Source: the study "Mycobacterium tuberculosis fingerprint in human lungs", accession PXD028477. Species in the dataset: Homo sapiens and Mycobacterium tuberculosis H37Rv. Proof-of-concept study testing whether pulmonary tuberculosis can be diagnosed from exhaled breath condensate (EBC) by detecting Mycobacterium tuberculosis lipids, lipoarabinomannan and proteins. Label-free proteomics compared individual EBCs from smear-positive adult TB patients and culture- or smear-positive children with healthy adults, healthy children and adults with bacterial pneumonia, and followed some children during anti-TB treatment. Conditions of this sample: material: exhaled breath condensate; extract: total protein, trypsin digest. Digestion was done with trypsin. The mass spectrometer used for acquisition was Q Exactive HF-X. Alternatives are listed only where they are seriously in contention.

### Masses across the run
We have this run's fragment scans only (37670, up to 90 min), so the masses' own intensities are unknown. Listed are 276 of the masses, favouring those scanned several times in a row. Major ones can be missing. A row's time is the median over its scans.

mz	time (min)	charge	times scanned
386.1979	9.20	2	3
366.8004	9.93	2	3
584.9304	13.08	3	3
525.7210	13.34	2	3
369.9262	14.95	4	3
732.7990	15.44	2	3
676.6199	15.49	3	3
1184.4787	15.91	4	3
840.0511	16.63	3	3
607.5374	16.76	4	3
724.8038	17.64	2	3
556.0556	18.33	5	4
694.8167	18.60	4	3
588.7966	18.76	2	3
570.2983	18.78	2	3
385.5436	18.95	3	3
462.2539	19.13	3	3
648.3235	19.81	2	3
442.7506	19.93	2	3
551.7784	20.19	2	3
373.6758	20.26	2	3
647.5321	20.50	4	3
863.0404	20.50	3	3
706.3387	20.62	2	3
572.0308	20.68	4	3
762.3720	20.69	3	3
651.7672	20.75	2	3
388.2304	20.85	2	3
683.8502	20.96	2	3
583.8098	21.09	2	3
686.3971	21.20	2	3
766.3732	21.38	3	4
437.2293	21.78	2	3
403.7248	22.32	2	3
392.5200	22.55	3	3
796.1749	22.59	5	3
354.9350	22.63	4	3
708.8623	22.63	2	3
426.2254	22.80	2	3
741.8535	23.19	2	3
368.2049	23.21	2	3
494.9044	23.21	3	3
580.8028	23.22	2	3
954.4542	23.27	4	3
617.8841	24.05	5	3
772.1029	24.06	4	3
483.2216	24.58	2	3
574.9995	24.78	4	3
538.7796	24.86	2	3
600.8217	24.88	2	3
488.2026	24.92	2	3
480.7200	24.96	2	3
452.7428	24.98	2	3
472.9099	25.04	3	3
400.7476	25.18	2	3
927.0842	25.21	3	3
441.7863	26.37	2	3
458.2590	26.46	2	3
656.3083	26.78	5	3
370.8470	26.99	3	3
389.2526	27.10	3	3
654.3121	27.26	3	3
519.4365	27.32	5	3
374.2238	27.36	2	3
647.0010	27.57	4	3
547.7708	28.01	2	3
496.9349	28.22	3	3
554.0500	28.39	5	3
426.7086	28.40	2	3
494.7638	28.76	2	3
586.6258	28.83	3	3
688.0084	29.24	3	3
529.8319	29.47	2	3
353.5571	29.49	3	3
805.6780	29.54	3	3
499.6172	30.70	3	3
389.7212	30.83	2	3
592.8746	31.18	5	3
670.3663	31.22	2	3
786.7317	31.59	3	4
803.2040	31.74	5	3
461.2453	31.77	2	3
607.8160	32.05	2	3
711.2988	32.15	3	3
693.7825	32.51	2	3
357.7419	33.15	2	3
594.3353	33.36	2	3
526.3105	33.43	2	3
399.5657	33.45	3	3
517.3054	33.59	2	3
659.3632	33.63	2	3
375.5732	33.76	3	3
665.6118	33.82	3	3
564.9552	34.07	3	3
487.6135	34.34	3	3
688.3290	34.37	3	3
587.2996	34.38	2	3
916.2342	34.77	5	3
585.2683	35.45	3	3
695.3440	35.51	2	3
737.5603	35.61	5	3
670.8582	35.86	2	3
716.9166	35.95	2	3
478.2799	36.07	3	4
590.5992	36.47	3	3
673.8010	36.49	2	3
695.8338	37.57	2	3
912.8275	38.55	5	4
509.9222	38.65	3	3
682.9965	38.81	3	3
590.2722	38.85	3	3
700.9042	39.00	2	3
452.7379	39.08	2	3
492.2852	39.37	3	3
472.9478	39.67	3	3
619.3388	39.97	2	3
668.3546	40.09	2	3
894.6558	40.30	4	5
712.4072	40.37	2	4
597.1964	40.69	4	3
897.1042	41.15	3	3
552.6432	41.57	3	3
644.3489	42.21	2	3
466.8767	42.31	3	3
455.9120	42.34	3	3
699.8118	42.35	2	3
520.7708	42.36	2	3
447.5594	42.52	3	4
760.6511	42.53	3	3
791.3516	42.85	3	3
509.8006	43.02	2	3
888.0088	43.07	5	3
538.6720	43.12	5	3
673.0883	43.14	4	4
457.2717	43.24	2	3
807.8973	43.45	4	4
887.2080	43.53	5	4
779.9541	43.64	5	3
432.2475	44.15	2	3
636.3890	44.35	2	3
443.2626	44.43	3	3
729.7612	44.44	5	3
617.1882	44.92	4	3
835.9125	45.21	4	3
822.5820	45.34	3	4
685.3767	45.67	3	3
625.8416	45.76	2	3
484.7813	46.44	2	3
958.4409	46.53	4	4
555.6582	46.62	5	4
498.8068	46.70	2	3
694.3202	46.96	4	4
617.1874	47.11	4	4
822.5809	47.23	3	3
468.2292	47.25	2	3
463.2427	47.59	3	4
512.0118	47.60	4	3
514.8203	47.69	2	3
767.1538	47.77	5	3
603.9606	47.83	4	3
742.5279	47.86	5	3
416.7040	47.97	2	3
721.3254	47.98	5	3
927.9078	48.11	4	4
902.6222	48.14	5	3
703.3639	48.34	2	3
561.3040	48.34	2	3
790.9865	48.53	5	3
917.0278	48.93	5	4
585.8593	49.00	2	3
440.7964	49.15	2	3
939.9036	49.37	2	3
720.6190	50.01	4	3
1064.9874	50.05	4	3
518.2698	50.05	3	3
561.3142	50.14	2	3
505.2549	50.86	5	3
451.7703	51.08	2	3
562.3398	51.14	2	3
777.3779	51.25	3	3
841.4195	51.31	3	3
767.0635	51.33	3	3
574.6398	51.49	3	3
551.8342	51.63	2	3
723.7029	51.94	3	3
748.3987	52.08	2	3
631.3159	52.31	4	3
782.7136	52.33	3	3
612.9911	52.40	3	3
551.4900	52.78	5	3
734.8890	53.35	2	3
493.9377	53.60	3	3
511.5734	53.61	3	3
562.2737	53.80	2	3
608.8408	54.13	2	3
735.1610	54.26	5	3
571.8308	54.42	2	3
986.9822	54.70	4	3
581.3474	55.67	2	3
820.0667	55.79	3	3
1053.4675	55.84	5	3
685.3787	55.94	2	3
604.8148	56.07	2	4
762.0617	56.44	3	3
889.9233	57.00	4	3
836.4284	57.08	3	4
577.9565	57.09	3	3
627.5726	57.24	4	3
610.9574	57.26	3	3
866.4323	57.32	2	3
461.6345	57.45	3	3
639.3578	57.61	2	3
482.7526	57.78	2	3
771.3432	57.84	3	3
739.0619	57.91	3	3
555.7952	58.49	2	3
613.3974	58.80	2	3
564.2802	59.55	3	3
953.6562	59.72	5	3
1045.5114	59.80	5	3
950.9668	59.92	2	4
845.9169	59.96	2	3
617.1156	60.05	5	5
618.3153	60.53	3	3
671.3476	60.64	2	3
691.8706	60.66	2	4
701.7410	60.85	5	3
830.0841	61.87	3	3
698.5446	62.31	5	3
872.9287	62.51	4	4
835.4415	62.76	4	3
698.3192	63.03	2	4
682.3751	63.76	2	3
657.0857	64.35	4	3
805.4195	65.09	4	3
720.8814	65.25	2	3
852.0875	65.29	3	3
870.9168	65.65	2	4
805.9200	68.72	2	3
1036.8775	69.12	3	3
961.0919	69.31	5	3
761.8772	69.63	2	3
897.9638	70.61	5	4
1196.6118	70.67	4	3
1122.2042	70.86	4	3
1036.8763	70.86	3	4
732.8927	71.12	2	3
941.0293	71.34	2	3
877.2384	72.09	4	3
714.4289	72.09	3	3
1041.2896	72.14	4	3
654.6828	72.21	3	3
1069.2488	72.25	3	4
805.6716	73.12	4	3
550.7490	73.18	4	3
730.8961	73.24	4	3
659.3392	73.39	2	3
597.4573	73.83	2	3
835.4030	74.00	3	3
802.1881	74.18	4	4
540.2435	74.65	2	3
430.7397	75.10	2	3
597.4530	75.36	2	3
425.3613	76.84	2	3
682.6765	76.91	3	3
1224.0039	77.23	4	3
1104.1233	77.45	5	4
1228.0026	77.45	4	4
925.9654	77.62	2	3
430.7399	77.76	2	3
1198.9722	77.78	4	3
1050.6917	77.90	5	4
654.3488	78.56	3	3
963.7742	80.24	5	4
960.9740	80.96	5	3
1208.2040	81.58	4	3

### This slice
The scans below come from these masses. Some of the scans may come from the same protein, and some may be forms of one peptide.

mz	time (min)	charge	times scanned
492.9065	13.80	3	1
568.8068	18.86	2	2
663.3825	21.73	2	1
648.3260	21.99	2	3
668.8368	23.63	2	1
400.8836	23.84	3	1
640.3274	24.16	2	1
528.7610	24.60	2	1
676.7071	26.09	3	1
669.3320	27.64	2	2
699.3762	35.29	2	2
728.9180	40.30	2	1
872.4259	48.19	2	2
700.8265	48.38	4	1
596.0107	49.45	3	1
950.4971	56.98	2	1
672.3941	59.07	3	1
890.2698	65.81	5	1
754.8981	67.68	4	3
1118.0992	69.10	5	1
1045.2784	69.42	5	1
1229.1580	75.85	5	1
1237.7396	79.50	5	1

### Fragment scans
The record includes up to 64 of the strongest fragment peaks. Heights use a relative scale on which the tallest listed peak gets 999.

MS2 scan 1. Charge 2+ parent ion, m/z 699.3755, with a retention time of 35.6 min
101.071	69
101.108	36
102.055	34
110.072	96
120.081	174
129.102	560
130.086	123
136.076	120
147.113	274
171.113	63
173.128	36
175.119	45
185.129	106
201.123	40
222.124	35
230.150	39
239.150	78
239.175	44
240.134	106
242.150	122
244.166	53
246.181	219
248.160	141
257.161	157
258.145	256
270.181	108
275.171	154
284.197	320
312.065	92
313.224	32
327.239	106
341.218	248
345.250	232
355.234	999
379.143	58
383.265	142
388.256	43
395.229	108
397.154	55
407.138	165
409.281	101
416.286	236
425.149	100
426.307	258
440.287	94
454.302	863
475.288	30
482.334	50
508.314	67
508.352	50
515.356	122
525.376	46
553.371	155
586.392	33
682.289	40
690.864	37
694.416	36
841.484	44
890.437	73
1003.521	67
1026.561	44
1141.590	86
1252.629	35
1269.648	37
Best hit: KQDGQFSVLFTK (confidence 99%)
Peaks accounted for: 147.113 (y1) | 248.160 (y2) | 395.229 (y3) | 508.314 (y4) | 694.416 (y6) | 841.484 (y7) | 1026.561 (y9) | 1141.590 (y10) | 1269.648 (y11) | 257.161 (b2) | 890.437 (b8) | 1003.521 (b9) | 129.102 (y1-H2O) | 130.086 (y1-NH3) | 230.150 (y2-H2O) | 1252.629 (y11-NH3) | 239.150 (b2-H2O) | 240.134 (b2-NH3) | 101.108 (a1) | 690.864 (p-NH3++) | 101.071 (Imm-Q) | 120.081 (Imm-F)

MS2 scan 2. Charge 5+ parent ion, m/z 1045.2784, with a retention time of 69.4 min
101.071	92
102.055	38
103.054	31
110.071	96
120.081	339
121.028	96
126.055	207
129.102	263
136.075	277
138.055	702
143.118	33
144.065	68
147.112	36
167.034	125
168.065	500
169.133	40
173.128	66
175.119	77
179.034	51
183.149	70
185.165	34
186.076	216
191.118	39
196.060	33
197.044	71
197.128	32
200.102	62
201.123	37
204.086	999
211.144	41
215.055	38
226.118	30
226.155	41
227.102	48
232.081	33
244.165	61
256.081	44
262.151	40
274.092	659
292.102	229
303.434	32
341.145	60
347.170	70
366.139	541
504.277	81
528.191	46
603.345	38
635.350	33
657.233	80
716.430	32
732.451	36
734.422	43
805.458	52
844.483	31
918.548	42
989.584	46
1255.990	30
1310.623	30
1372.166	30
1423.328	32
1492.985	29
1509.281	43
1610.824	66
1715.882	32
Best hit: not identified

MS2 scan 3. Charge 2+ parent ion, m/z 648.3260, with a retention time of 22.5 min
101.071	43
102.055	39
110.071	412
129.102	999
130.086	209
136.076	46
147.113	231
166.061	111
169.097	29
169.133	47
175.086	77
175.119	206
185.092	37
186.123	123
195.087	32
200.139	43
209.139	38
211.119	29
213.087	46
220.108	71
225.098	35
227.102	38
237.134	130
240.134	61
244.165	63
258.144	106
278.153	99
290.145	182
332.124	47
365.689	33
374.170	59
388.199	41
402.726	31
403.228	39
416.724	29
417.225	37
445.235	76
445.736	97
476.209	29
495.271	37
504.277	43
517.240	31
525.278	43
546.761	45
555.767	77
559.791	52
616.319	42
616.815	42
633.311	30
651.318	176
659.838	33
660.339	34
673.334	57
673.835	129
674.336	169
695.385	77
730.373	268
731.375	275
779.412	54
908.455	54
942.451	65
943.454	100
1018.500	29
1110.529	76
Best hit: GKW(+15.99)EKPFEMK (confidence 90%)
Peaks accounted for: 147.113 (y1) | 278.153 (y2) | 651.318 (y5) | 779.412 (y6) | 908.455 (y7) | 1110.529 (y8) | 555.767 (y8++) | 186.123 (b2) | 388.199 (b3) | 517.240 (b4) | 445.235 (b7++) | 1018.500 (b8) | 129.102 (y1-H2O) | 130.086 (y1-NH3) | 633.311 (y5-H2O) | 546.761 (y8-H2O++) | 169.097 (b2-NH3) | 374.170 (internal PFE) | 102.055 (Imm-E)

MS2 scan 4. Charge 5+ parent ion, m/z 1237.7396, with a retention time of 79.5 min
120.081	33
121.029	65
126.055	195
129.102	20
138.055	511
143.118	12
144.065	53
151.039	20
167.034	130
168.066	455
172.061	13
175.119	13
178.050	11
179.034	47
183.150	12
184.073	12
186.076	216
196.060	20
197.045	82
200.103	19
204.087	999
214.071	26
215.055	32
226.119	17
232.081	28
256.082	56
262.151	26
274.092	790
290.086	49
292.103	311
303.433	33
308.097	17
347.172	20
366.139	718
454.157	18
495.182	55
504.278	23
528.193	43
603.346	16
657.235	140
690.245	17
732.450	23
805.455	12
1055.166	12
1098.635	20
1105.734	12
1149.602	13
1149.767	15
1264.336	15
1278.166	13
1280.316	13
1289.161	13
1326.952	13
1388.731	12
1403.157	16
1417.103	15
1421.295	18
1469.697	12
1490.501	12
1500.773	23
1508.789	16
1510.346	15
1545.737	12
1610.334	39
Best hit: no peptide assigned

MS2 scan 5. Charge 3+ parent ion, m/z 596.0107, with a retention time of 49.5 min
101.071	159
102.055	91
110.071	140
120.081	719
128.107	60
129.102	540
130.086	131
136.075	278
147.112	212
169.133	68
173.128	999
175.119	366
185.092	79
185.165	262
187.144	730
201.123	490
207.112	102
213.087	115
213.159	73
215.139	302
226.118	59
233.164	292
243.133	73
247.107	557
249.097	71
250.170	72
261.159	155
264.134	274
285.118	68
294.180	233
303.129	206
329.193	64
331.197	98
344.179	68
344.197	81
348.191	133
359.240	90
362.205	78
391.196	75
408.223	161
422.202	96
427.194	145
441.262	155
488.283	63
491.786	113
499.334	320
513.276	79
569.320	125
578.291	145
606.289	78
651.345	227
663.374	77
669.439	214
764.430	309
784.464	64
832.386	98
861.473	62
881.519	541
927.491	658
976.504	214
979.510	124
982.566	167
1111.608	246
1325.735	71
Best hit: TVFITIETPDGIPVKR (confidence 99%)
Peaks accounted for: 175.119 (y1) | 499.334 (y4) | 250.170 (y4++) | 669.439 (y6) | 784.464 (y7) | 881.519 (y8) | 441.262 (y8++) | 982.566 (y9) | 491.786 (y9++) | 1111.608 (y10) | 1325.735 (y12) | 663.374 (y12++) | 201.123 (b2) | 348.191 (b3) | 173.128 (a2) | 344.179 (internal TIE) | 344.197 (internal FIT-H2O) | 362.205 (internal FIT) | 102.055 (Imm-E) | 120.081 (Imm-F)

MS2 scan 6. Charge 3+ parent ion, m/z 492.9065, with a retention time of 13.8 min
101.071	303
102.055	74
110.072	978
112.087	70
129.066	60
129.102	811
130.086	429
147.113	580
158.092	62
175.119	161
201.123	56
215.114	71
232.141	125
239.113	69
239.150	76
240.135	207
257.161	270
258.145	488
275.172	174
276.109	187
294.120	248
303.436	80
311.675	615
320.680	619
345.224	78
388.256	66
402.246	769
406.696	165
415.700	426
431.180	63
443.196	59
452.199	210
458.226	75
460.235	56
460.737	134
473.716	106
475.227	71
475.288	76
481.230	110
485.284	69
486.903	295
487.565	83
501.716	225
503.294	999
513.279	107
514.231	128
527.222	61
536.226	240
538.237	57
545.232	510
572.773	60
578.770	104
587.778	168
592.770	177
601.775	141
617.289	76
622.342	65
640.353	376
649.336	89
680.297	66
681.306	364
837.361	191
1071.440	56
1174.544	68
Best hit: PDEEPLYMNLQK (confidence 85%)
From: Coiled-coil domain-containing protein 60 (CCDC60, Q8IWA6)
Peaks accounted for: 147.113 (y1) | 275.172 (y2) | 388.256 (y3) | 681.306 (b6) | 129.102 (y1-H2O) | 130.086 (y1-NH3) | 257.161 (y2-H2O) | 258.145 (y2-NH3) | 1071.440 (b9-H2O) | 486.903 (p-H2O+++) | 101.071 (Imm-Q) | 102.055 (Imm-E)

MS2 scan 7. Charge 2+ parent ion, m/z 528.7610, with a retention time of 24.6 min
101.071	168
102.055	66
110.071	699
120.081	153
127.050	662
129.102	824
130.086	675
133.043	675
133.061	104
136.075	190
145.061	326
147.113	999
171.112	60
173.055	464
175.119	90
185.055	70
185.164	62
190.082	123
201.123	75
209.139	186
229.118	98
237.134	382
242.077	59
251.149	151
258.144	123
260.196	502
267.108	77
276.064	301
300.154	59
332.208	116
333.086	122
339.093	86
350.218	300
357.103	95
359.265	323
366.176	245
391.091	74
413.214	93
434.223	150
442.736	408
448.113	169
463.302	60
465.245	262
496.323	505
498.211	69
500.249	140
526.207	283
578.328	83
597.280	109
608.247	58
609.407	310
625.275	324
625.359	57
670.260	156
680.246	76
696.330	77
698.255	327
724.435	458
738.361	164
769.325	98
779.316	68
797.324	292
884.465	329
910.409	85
Best hit: GDC(+57.02)DIHVLK (confidence 99%)
Peaks accounted for: 147.113 (y1) | 260.196 (y2) | 359.265 (y3) | 496.323 (y4) | 609.407 (y5) | 724.435 (y6) | 884.465 (y7) | 442.736 (y7++) | 500.249 (y8++) | 173.055 (b2) | 333.086 (b3) | 448.113 (b4) | 698.255 (b6) | 797.324 (b7) | 910.409 (b8) | 129.102 (y1-H2O) | 130.086 (y1-NH3) | 434.223 (y7-NH3++) | 680.246 (b6-H2O) | 779.316 (b7-H2O) | 145.061 (a2) | 670.260 (a6) | 769.325 (a7) | 201.123 (internal DI-CO) | 209.139 (internal HV-CO) | 229.118 (internal DI) | 237.134 (internal HV) | 251.149 (internal IH) | 276.064 (internal DC(+57.02)) | 350.218 (internal IHV) | 366.176 (internal DIH) | 391.091 (internal DC(+57.02)D) | 463.302 (internal IHVL) | 465.245 (internal DIHV) | 526.207 (internal C(+57.02)DIH) | 110.071 (Imm-H) | 133.043 (Imm-C(cam))

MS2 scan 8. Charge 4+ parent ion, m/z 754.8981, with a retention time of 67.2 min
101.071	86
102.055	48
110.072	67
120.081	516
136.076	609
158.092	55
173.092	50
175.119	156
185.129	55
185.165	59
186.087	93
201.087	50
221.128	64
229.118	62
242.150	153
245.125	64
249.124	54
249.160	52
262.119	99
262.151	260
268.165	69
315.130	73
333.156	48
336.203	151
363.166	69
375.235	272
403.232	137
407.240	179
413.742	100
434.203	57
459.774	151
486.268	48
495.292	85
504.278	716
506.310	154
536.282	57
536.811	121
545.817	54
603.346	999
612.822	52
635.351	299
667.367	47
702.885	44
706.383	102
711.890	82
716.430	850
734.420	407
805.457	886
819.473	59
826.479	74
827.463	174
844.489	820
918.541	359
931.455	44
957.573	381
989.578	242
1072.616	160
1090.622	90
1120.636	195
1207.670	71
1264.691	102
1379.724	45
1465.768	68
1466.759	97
Best hit: VVHAVEVALATFNAESNGSYLQLVEISR (confidence 99%)
Peaks accounted for: 175.119 (y1) | 262.151 (y2) | 375.235 (y3) | 504.278 (y4) | 603.346 (y5) | 716.430 (y6) | 844.489 (y7) | 957.573 (y8) | 1120.636 (y9) | 1207.670 (y10) | 1264.691 (y11) | 1465.768 (y13) | 336.203 (b3) | 407.240 (b4) | 506.310 (b5) | 635.351 (b6) | 734.420 (b7) | 805.457 (b8) | 403.232 (b8++) | 918.541 (b9) | 459.774 (b9++) | 989.578 (b10) | 495.292 (b10++) | 1090.622 (b11) | 545.817 (b11++) | 711.890 (b14++) | 158.092 (y1-NH3) | 245.125 (y2-NH3) | 486.268 (y4-H2O) | 826.479 (y7-H2O) | 827.463 (y7-NH3) | 413.742 (y7-H2O++) | 1072.616 (b11-H2O) | 536.811 (b11-H2O++) | 667.367 (b13-H2O++) | 702.885 (b14-H2O++) | 173.092 (internal AT) | 185.129 (internal AL) | 186.087 (internal NA) | 201.087 (internal AE) | 221.128 (internal TF-CO) | 229.118 (internal VE) | 242.150 (internal LQ) | 249.124 (internal TF) | 262.119 (internal FN) | 315.130 (internal NAE) | 333.156 (internal FNA) | 363.166 (internal TFN) | 434.203 (internal ATFN) | 101.071 (Imm-Q) | 102.055 (Imm-E) | 110.072 (Imm-H) | 120.081 (Imm-F) | 136.076 (Imm-Y) | 1466.759 (y13 isotope)

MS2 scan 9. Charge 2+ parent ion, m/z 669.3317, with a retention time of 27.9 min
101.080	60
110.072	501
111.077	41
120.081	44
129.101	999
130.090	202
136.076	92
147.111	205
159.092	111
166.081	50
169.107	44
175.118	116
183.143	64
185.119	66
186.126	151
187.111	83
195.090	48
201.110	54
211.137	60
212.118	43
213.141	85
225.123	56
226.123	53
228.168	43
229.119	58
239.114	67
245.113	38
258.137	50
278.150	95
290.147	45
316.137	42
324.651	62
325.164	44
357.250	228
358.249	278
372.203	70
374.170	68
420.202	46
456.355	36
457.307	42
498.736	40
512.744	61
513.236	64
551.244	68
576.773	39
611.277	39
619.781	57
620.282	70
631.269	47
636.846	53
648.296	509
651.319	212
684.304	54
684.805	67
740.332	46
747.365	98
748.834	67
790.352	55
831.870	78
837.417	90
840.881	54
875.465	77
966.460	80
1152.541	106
Relative to scan 3, the neutral mass is about 42.01 Da heavier. The peaks in common include scan 3's b2, y1, y2 and y5. Moved by the same mass, divided by the ion's charge: scan 3's y8 to 1152.541, y8++ to 576.773.
Best hit: GKWEK(+58.01)PFEMK (confidence 75%)
Peaks accounted for: 147.111 (y1) | 278.150 (y2) | 651.319 (y5) | 837.417 (y6) | 966.460 (y7) | 1152.541 (y8) | 576.773 (y8++) | 186.126 (b2) | 372.203 (b3) | 129.101 (y1-H2O) | 120.081 (Imm-F) | 159.092 (Imm-W)

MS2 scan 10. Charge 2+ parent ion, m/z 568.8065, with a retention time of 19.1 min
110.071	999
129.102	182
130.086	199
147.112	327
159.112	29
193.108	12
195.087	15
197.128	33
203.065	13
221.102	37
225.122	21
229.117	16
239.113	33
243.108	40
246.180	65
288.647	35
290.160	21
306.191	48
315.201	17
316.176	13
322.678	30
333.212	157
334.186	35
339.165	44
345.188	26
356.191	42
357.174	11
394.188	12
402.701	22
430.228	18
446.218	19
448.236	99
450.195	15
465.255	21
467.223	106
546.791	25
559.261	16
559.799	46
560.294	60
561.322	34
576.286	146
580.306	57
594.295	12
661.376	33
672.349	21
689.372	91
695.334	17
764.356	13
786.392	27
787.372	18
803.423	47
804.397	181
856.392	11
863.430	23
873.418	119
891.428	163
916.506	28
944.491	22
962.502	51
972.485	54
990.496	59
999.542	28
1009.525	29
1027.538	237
Best hit: HT(-18.01)LNQIDSVK (confidence 90%)
Peaks accounted for: 147.112 (y1) | 246.180 (y2) | 333.212 (y3) | 561.322 (y5) | 803.423 (y7) | 916.506 (y8) | 999.542 (y9) | 221.102 (b2) | 334.186 (b3) | 576.286 (b5) | 288.647 (b5++) | 689.372 (b6) | 345.188 (b6++) | 804.397 (b7) | 402.701 (b7++) | 891.428 (b8) | 446.218 (b8++) | 990.496 (b9) | 129.102 (y1-H2O) | 130.086 (y1-NH3) | 315.201 (y3-H2O) | 430.228 (y4-H2O) | 316.176 (b3-H2O) | 559.261 (b5-NH3) | 672.349 (b6-NH3) | 786.392 (b7-H2O) | 787.372 (b7-NH3) | 394.188 (b7-NH3++) | 873.418 (b8-H2O) | 972.485 (b9-H2O) | 193.108 (a2) | 306.191 (a3) | 661.376 (a6) | 863.430 (a8) | 962.502 (a9) | 559.799 (p-H2O++) | 560.294 (p-NH3++) | 197.128 (internal T(-18.01)L) | 203.065 (internal DS) | 229.117 (internal ID) | 243.108 (internal NQ) | 356.191 (internal LNQ) | 357.174 (internal QID) | 110.071 (Imm-H)

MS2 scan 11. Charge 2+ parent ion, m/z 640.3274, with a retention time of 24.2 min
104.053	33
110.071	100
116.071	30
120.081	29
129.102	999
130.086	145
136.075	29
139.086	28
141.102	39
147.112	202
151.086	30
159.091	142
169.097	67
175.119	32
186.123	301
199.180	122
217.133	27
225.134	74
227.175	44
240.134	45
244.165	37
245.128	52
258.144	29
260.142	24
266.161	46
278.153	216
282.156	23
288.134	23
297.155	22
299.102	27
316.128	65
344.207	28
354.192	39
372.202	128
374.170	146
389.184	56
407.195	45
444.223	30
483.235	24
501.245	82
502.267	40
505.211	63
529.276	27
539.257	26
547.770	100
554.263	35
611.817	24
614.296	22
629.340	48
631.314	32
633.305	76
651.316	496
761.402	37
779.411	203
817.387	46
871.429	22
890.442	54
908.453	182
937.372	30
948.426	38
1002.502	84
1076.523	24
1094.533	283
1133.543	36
Against scan 3, the neutral mass is about 16.00 Da lighter. The peaks in common include scan 3's b2, y1, y2, y5, y6 and y7. Shifted by that mass, divided by the ion's charge: scan 3's b3 to 372.202, b4 to 501.245, b8 to 1002.502, y8 to 1094.533, y8++ to 547.770.
Best hit: GKWEKPFEMK (confidence 99%)
Peaks accounted for: 147.112 (y1) | 278.153 (y2) | 407.195 (y3) | 554.263 (y4) | 651.316 (y5) | 779.411 (y6) | 908.453 (y7) | 1094.533 (y8) | 547.770 (y8++) | 611.817 (y9++) | 186.123 (b2) | 372.202 (b3) | 501.245 (b4) | 629.340 (b5) | 1002.502 (b8) | 1133.543 (b9) | 129.102 (y1-H2O) | 130.086 (y1-NH3) | 260.142 (y2-H2O) | 389.184 (y3-H2O) | 633.305 (y5-H2O) | 761.402 (y6-H2O) | 890.442 (y7-H2O) | 1076.523 (y8-H2O) | 539.257 (y8-NH3++) | 169.097 (b2-NH3) | 354.192 (b3-H2O) | 483.235 (b4-H2O) | 344.207 (a3) | 217.133 (internal PF-CO) | 240.134 (internal EK-H2O) | 245.128 (internal PF) | 258.144 (internal EK) | 288.134 (internal WE-CO) | 316.128 (internal WE) | 374.170 (internal PFE) | 444.223 (internal KWE) | 502.267 (internal EKPF) | 505.211 (internal PFEM) | 104.053 (Imm-M) | 120.081 (Imm-F) | 159.091 (Imm-W)

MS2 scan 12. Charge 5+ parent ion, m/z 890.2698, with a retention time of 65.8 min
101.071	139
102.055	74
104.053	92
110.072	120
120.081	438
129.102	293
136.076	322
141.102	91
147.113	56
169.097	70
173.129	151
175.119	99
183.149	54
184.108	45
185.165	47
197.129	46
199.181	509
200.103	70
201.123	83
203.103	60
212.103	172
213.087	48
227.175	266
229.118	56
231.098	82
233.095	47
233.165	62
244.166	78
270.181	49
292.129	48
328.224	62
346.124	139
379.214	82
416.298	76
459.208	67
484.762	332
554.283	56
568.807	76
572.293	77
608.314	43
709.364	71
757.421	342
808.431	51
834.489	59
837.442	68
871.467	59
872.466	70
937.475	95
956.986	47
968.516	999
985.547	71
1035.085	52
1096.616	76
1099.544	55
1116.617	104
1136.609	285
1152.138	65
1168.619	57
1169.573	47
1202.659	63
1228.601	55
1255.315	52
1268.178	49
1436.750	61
Best hit: LLTEDIYQPRAPSAEVEMTAYVILAHVTAQPAPNPEDLKR (confidence 90%)
Peaks accounted for: 175.119 (y1) | 416.298 (y3) | 757.421 (y6) | 379.214 (y6++) | 871.467 (y7) | 968.516 (y8) | 484.762 (y8++) | 1136.609 (y10) | 568.807 (y10++) | 1436.750 (y13) | 872.466 (y16++) | 985.547 (y18++) | 1035.085 (y19++) | 1116.617 (y20++) | 1152.138 (y21++) | 1202.659 (y22++) | 1268.178 (y23++) | 227.175 (b2) | 328.224 (b3) | 572.293 (b5) | 956.986 (b17++) | 554.283 (b5-H2O) | 1099.544 (b20-H2O++) | 199.181 (a2) | 141.102 (internal AP-CO) | 169.097 (internal AP) | 173.129 (internal VT-CO) | 184.108 (internal PN-CO) | 200.103 (internal AQ) | 201.123 (internal VT) | 203.103 (internal TE-CO) | 212.103 (internal PN) | 213.087 (internal TE-H2O) | 229.118 (internal DI) | 231.098 (internal TE) | 233.095 (internal MT) | 292.129 (internal YQ) | 346.124 (internal TED) | 459.208 (internal LTED) | 101.071 (Imm-Q) | 102.055 (Imm-E) | 104.053 (Imm-M) | 110.072 (Imm-H) | 136.076 (Imm-Y)

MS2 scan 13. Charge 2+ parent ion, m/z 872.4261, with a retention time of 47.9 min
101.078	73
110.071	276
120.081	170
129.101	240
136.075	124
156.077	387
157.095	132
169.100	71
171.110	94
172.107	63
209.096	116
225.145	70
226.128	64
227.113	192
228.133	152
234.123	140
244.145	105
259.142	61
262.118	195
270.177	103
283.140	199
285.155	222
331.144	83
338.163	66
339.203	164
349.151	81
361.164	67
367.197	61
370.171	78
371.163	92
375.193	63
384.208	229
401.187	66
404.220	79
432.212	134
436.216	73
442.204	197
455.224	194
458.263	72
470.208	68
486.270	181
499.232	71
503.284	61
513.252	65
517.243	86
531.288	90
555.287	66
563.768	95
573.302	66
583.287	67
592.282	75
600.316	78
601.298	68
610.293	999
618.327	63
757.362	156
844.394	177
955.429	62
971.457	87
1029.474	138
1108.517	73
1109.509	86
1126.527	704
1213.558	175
Best hit: VGLNFSPGQSFPASQAH (confidence 99%)
Peaks accounted for: 156.077 (y1) | 227.113 (y2) | 442.204 (y4) | 610.293 (y6) | 757.362 (y7) | 844.394 (y8) | 1029.474 (y10) | 1126.527 (y11) | 563.768 (y11++) | 1213.558 (y12) | 157.095 (b2) | 270.177 (b3) | 531.288 (b5) | 618.327 (b6) | 592.282 (y6-H2O) | 955.429 (y9-NH3) | 1108.517 (y11-H2O) | 1109.509 (y11-NH3) | 367.197 (b4-NH3) | 600.316 (b6-H2O) | 601.298 (b6-NH3) | 129.101 (a2) | 228.133 (internal LN) | 234.123 (internal NF-CO) | 262.118 (internal NF) | 283.140 (internal PGQ) | 285.155 (internal GLN) | 349.151 (internal NFS) | 370.171 (internal SPGQ) | 455.224 (internal PASQA) | 517.243 (internal PGQSF) | 110.071 (Imm-H) | 120.081 (Imm-F)

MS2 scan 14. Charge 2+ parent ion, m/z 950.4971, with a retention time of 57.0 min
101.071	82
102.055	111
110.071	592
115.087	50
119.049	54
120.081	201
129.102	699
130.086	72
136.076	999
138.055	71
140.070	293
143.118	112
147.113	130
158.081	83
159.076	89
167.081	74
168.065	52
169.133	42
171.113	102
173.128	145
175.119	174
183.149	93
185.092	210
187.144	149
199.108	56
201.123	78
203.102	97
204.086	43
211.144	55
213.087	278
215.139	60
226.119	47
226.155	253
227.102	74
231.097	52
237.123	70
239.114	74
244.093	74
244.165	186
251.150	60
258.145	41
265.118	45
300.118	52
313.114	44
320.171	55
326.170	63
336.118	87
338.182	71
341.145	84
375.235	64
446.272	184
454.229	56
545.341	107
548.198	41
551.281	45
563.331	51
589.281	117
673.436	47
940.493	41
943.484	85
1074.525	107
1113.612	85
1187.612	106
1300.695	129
Best hit: AVDQSVLLMRPEAELSAA (confidence 85%)
Peaks accounted for: 943.484 (y9) | 1074.525 (y10) | 1187.612 (y11) | 1300.695 (y12) | 171.113 (b2) | 1113.612 (b10) | 143.118 (a2) | 258.145 (a3) | 101.071 (Imm-Q) | 102.055 (Imm-E)

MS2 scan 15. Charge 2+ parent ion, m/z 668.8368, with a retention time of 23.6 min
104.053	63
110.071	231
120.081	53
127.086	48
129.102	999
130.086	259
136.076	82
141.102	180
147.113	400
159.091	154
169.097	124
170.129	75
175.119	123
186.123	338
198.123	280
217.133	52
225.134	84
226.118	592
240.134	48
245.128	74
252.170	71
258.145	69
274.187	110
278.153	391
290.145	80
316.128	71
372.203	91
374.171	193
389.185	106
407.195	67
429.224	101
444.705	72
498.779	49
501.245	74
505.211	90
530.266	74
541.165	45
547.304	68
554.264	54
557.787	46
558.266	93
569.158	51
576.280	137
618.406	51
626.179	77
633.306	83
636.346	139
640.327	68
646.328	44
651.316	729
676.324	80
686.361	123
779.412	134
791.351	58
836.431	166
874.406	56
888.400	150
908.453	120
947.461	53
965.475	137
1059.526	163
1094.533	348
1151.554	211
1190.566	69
Relative to scan 11, this peptide measures about 57.02 Da heavier. Shared peaks include scan 11's b2, b3, b4, y1, y2, y3, y4 and y5. Shifted by that mass: scan 11's b5 to 686.361, b8 to 1059.526, b9 to 1190.566, y6 to 836.431, y7 to 965.475.
Best hit: GKWEK(+57.02)PFEMK (confidence 65%); alternatively GKWE(+57.02)KPFEMK (confidence 10%)
The site of the modification is ambiguous.
Peaks accounted for, assuming the first: 147.113 (y1) | 278.153 (y2) | 407.195 (y3) | 554.264 (y4) | 651.316 (y5) | 836.431 (y6) | 965.475 (y7) | 1151.554 (y8) | 576.280 (y8++) | 640.327 (y9++) | 186.123 (b2) | 372.203 (b3) | 501.245 (b4) | 686.361 (b5) | 1059.526 (b8) | 530.266 (b8++) | 1190.566 (b9) | 129.102 (y1-H2O) | 130.086 (y1-NH3) | 389.185 (y3-H2O) | 633.306 (y5-H2O) | 947.461 (y7-H2O) | 169.097 (b2-NH3) | 217.133 (internal PF-CO) | 245.128 (internal PF) | 316.128 (internal WE) | 374.171 (internal PFE) | 505.211 (internal PFEM) | 104.053 (Imm-M) | 120.081 (Imm-F) | 159.091 (Imm-W)

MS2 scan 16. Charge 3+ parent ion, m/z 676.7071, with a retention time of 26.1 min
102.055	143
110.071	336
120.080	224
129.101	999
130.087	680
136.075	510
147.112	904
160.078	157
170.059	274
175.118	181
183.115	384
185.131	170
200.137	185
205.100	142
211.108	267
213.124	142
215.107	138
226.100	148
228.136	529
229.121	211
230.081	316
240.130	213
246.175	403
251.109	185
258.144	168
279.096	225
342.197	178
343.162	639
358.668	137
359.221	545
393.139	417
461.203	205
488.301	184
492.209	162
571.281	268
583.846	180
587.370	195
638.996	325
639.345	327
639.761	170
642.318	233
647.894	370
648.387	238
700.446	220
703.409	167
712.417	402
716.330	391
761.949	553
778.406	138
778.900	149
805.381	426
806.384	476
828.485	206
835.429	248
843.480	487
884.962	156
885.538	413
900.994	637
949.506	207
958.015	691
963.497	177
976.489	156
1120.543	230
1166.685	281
Best hit: INDYVEKGSHGKIVELVK (confidence 99%)
Peaks accounted for: 147.112 (y1) | 587.370 (y5) | 1166.685 (y11) | 583.846 (y11++) | 647.894 (y12++) | 712.417 (y13++) | 761.949 (y14++) | 843.480 (y15++) | 900.994 (y16++) | 958.015 (y17++) | 228.136 (b2) | 343.162 (b3) | 835.429 (b15++) | 129.101 (y1-H2O) | 130.087 (y1-NH3) | 703.409 (y13-H2O++) | 949.506 (y17-NH3++) | 211.108 (b2-NH3) | 716.330 (b6-H2O) | 200.137 (a2) | 258.144 (internal EK) | 279.096 (internal DY) | 393.139 (internal NDY) | 492.209 (internal NDYV) | 102.055 (Imm-E) | 110.071 (Imm-H) | 136.075 (Imm-Y)

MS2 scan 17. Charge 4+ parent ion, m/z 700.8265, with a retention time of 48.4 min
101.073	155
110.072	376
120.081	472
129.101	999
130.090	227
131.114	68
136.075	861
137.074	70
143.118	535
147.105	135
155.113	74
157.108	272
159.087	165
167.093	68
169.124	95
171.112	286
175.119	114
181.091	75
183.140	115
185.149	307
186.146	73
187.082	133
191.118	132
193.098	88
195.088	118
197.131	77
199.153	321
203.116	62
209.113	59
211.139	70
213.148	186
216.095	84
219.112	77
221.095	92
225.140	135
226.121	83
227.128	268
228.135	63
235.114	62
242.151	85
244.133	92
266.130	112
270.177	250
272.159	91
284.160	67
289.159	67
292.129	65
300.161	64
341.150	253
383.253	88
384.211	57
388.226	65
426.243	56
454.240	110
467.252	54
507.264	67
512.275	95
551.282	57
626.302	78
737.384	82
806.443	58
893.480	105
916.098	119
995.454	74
Best hit: YGYQWLSEEHQDAYHSANLVFSR (confidence 45%)
Peaks accounted for: 175.119 (y1) | 806.443 (y7) | 893.480 (y8) | 995.454 (y17++) | 221.095 (b2) | 157.108 (y1-H2O) | 507.264 (y9-NH3++) | 193.098 (a2) | 110.072 (Imm-H) | 120.081 (Imm-F) | 136.075 (Imm-Y)

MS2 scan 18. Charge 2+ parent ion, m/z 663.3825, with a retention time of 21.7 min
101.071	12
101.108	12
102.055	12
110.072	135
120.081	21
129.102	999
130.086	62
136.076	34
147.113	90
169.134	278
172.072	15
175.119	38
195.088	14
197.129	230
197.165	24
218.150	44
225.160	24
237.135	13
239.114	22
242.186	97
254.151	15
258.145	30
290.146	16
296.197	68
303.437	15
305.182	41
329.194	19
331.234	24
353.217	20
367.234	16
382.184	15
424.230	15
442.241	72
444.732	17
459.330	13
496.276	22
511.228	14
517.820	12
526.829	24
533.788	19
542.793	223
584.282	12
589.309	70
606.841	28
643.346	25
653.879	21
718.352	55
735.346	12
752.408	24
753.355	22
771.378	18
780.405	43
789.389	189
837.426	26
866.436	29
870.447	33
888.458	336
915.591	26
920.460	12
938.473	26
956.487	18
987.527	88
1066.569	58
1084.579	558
Best hit: LKPVVAEFHGTK (confidence 99%)
Peaks accounted for: 147.113 (y1) | 305.182 (y3) | 442.241 (y4) | 589.309 (y5) | 718.352 (y6) | 789.389 (y7) | 888.458 (y8) | 444.732 (y8++) | 987.527 (y9) | 1084.579 (y10) | 542.793 (y10++) | 606.841 (y11++) | 242.186 (b2) | 129.102 (y1-H2O) | 130.086 (y1-NH3) | 424.230 (y4-H2O) | 771.378 (y7-H2O) | 870.447 (y8-H2O) | 1066.569 (y10-H2O) | 533.788 (y10-H2O++) | 225.160 (b2-NH3) | 296.197 (b6-NH3++) | 169.134 (internal PV-CO) | 195.088 (internal HG) | 197.129 (internal PV) | 367.234 (internal PVVA) | 496.276 (internal PVVAE) | 643.346 (internal PVVAEF) | 101.108 (Imm-K) | 102.055 (Imm-E) | 110.072 (Imm-H) | 120.081 (Imm-F)

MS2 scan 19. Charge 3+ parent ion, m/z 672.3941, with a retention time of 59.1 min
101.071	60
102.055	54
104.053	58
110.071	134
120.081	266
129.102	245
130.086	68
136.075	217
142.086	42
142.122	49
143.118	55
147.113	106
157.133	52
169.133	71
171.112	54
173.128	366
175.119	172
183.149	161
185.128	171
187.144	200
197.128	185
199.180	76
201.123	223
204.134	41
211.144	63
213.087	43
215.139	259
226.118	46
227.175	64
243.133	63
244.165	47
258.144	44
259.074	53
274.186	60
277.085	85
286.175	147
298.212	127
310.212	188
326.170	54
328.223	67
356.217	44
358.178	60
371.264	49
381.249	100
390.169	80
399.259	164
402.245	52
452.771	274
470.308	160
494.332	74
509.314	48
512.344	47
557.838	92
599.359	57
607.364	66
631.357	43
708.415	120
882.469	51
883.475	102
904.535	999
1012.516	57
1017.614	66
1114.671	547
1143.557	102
Best hit: ITIALLEM(+15.99)PLPVTHPVVR (confidence 99%)
Peaks accounted for: 175.119 (y1) | 274.186 (y2) | 470.308 (y4) | 607.364 (y5) | 708.415 (y6) | 904.535 (y8) | 452.771 (y8++) | 1017.614 (y9) | 509.314 (y9++) | 1114.671 (y10) | 557.838 (y10++) | 631.357 (y11++) | 215.139 (b2) | 328.223 (b3) | 399.259 (b4) | 512.344 (b5) | 599.359 (y11-CH4SO++) | 197.128 (b2-H2O) | 310.212 (b3-H2O) | 381.249 (b4-H2O) | 494.332 (b5-H2O) | 187.144 (a2) | 371.264 (a4) | 157.133 (internal IA-CO) | 173.128 (internal VT-CO) | 183.149 (internal PL-CO) | 185.128 (internal IA) | 199.180 (internal LL-CO) | 201.123 (internal VT) | 211.144 (internal PL) | 227.175 (internal LL) | 243.133 (internal LE) | 259.074 (internal EM(+15.99)-H2O) | 277.085 (internal EM(+15.99)) | 286.175 (internal TIA) | 298.212 (internal IAL) | 356.217 (internal LLE) | 358.178 (internal M(+15.99)PL) | 390.169 (internal LEM(+15.99)) | 102.055 (Imm-E) | 104.053 (Imm-M) | 110.071 (Imm-H)

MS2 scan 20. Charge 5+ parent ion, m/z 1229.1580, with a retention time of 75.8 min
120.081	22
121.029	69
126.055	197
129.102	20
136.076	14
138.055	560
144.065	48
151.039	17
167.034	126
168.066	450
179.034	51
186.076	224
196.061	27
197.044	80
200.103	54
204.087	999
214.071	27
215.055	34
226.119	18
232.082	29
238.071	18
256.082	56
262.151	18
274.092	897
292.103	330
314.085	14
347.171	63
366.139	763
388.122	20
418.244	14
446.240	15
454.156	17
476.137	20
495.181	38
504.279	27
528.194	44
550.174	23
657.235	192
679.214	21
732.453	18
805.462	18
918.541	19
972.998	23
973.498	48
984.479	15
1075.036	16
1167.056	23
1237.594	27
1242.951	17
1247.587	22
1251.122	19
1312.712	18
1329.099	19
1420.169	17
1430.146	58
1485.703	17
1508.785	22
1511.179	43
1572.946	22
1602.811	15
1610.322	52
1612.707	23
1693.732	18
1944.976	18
Best hit: not identified

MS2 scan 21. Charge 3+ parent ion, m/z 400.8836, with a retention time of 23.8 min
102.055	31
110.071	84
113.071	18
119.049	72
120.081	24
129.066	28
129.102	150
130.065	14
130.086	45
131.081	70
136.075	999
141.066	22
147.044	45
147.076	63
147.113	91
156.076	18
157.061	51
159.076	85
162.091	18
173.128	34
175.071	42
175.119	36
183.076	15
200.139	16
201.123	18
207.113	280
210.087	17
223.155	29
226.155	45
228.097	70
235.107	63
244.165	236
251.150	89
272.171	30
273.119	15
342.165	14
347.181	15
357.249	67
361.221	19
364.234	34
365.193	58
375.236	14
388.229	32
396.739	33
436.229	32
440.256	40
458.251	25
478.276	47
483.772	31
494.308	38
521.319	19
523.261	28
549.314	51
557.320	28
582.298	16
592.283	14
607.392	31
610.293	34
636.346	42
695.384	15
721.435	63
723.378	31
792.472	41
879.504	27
Best hit: YASSANLHLPK (confidence 99%)
Peaks accounted for: 147.113 (y1) | 244.165 (y2) | 357.249 (y3) | 494.308 (y4) | 607.392 (y5) | 721.435 (y6) | 361.221 (y6++) | 792.472 (y7) | 396.739 (y7++) | 879.504 (y8) | 440.256 (y8++) | 483.772 (y9++) | 235.107 (b2) | 129.102 (y1-H2O) | 130.086 (y1-NH3) | 226.155 (y2-H2O) | 388.229 (y7-NH3++) | 207.113 (a2) | 131.081 (internal AS-CO) | 141.066 (internal AS-H2O) | 147.076 (internal SS-CO) | 157.061 (internal SS-H2O) | 159.076 (internal AS) | 175.071 (internal SS) | 223.155 (internal LH-CO) | 251.150 (internal LH) | 273.119 (internal SAN) | 364.234 (internal LHL) | 365.193 (internal NLH) | 436.229 (internal ANLH) | 478.276 (internal NLHL) | 110.071 (Imm-H) | 136.075 (Imm-Y)

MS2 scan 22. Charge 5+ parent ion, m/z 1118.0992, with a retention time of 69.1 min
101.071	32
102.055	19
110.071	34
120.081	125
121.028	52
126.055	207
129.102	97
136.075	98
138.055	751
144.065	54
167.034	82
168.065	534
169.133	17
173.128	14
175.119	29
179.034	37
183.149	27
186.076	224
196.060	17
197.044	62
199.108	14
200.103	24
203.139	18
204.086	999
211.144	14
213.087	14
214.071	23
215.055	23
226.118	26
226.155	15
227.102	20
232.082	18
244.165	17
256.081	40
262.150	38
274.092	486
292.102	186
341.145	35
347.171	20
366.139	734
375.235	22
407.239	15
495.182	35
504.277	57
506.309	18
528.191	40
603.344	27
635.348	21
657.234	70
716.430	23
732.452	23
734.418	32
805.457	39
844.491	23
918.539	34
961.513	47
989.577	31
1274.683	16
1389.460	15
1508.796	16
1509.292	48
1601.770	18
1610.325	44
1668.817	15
Best hit: VVHAVEVALATFNAESN(+2569.90)GSYLQLVEISR (confidence 90%)
Peaks accounted for: 175.119 (y1) | 262.150 (y2) | 375.235 (y3) | 504.277 (y4) | 603.344 (y5) | 716.430 (y6) | 844.491 (y7) | 407.239 (b4) | 506.309 (b5) | 635.348 (b6) | 734.418 (b7) | 805.457 (b8) | 918.539 (b9) | 989.577 (b10) | 138.055 (ox HexNAc fragment) | 144.065 (ox HexNAc fragment) | 168.065 (ox HexNAc-2H2O) | 186.076 (ox HexNAc-H2O) | 204.086 (ox HexNAc) | 274.092 (ox NeuAc-H2O) | 292.102 (ox NeuAc) | 366.139 (ox HexHexNAc) | 528.191 (ox Hex2HexNAc) | 657.234 (ox HexHexNAcNeuAc) | 1508.796 (Y0++) | 1610.325 (Y1++) | 101.071 (Imm-Q) | 102.055 (Imm-E) | 110.071 (Imm-H) | 120.081 (Imm-F) | 136.075 (Imm-Y) | 1509.292 (Y0++ isotope)

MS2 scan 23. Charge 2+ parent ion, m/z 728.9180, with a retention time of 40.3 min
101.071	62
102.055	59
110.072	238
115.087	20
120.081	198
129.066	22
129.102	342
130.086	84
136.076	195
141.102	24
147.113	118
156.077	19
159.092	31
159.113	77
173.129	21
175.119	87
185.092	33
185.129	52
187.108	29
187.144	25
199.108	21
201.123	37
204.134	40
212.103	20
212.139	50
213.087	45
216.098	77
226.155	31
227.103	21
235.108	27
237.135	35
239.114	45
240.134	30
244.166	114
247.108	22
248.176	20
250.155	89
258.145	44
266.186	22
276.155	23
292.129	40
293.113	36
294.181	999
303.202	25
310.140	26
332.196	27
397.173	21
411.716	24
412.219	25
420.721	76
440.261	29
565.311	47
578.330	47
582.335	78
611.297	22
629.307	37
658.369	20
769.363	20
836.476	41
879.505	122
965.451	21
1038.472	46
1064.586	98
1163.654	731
Best hit: none found

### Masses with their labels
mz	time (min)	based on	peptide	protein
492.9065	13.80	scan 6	PDEEPLYMNLQK	CCDC60
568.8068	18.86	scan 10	HT(-18.01)LNQIDSVK	-
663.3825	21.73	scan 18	LKPVVAEFHGTK	-
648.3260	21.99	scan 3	GKW(+15.99)EKPFEMK	-
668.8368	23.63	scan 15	GKWEK(+57.02)PFEMK (uncertain)	-
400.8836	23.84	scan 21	YASSANLHLPK	-
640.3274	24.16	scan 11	GKWEKPFEMK	-
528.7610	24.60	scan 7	GDC(+57.02)DIHVLK	-
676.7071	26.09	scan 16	INDYVEKGSHGKIVELVK	-
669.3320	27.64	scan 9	GKWEK(+58.01)PFEMK (uncertain)	-
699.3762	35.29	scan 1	KQDGQFSVLFTK	-
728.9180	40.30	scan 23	unknown	-
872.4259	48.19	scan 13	VGLNFSPGQSFPASQAH	-
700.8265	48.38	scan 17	YGYQWLSEEHQDAYHSANLVFSR (only a guess)	-
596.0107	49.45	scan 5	TVFITIETPDGIPVKR	-
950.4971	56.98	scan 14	AVDQSVLLMRPEAELSAA	-
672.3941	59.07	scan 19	ITIALLEM(+15.99)PLPVTHPVVR	-
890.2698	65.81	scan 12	LLTEDIYQPRAPSAEVEMTAYVILAHVTAQPAPNPEDLKR	-
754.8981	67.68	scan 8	VVHAVEVALATFNAESNGSYLQLVEISR	-
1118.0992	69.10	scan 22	VVHAVEVALATFNAESN(+2569.90)GSYLQLVEISR	-
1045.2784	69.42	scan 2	unknown	-
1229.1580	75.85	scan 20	unknown	-
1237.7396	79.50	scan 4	unknown	-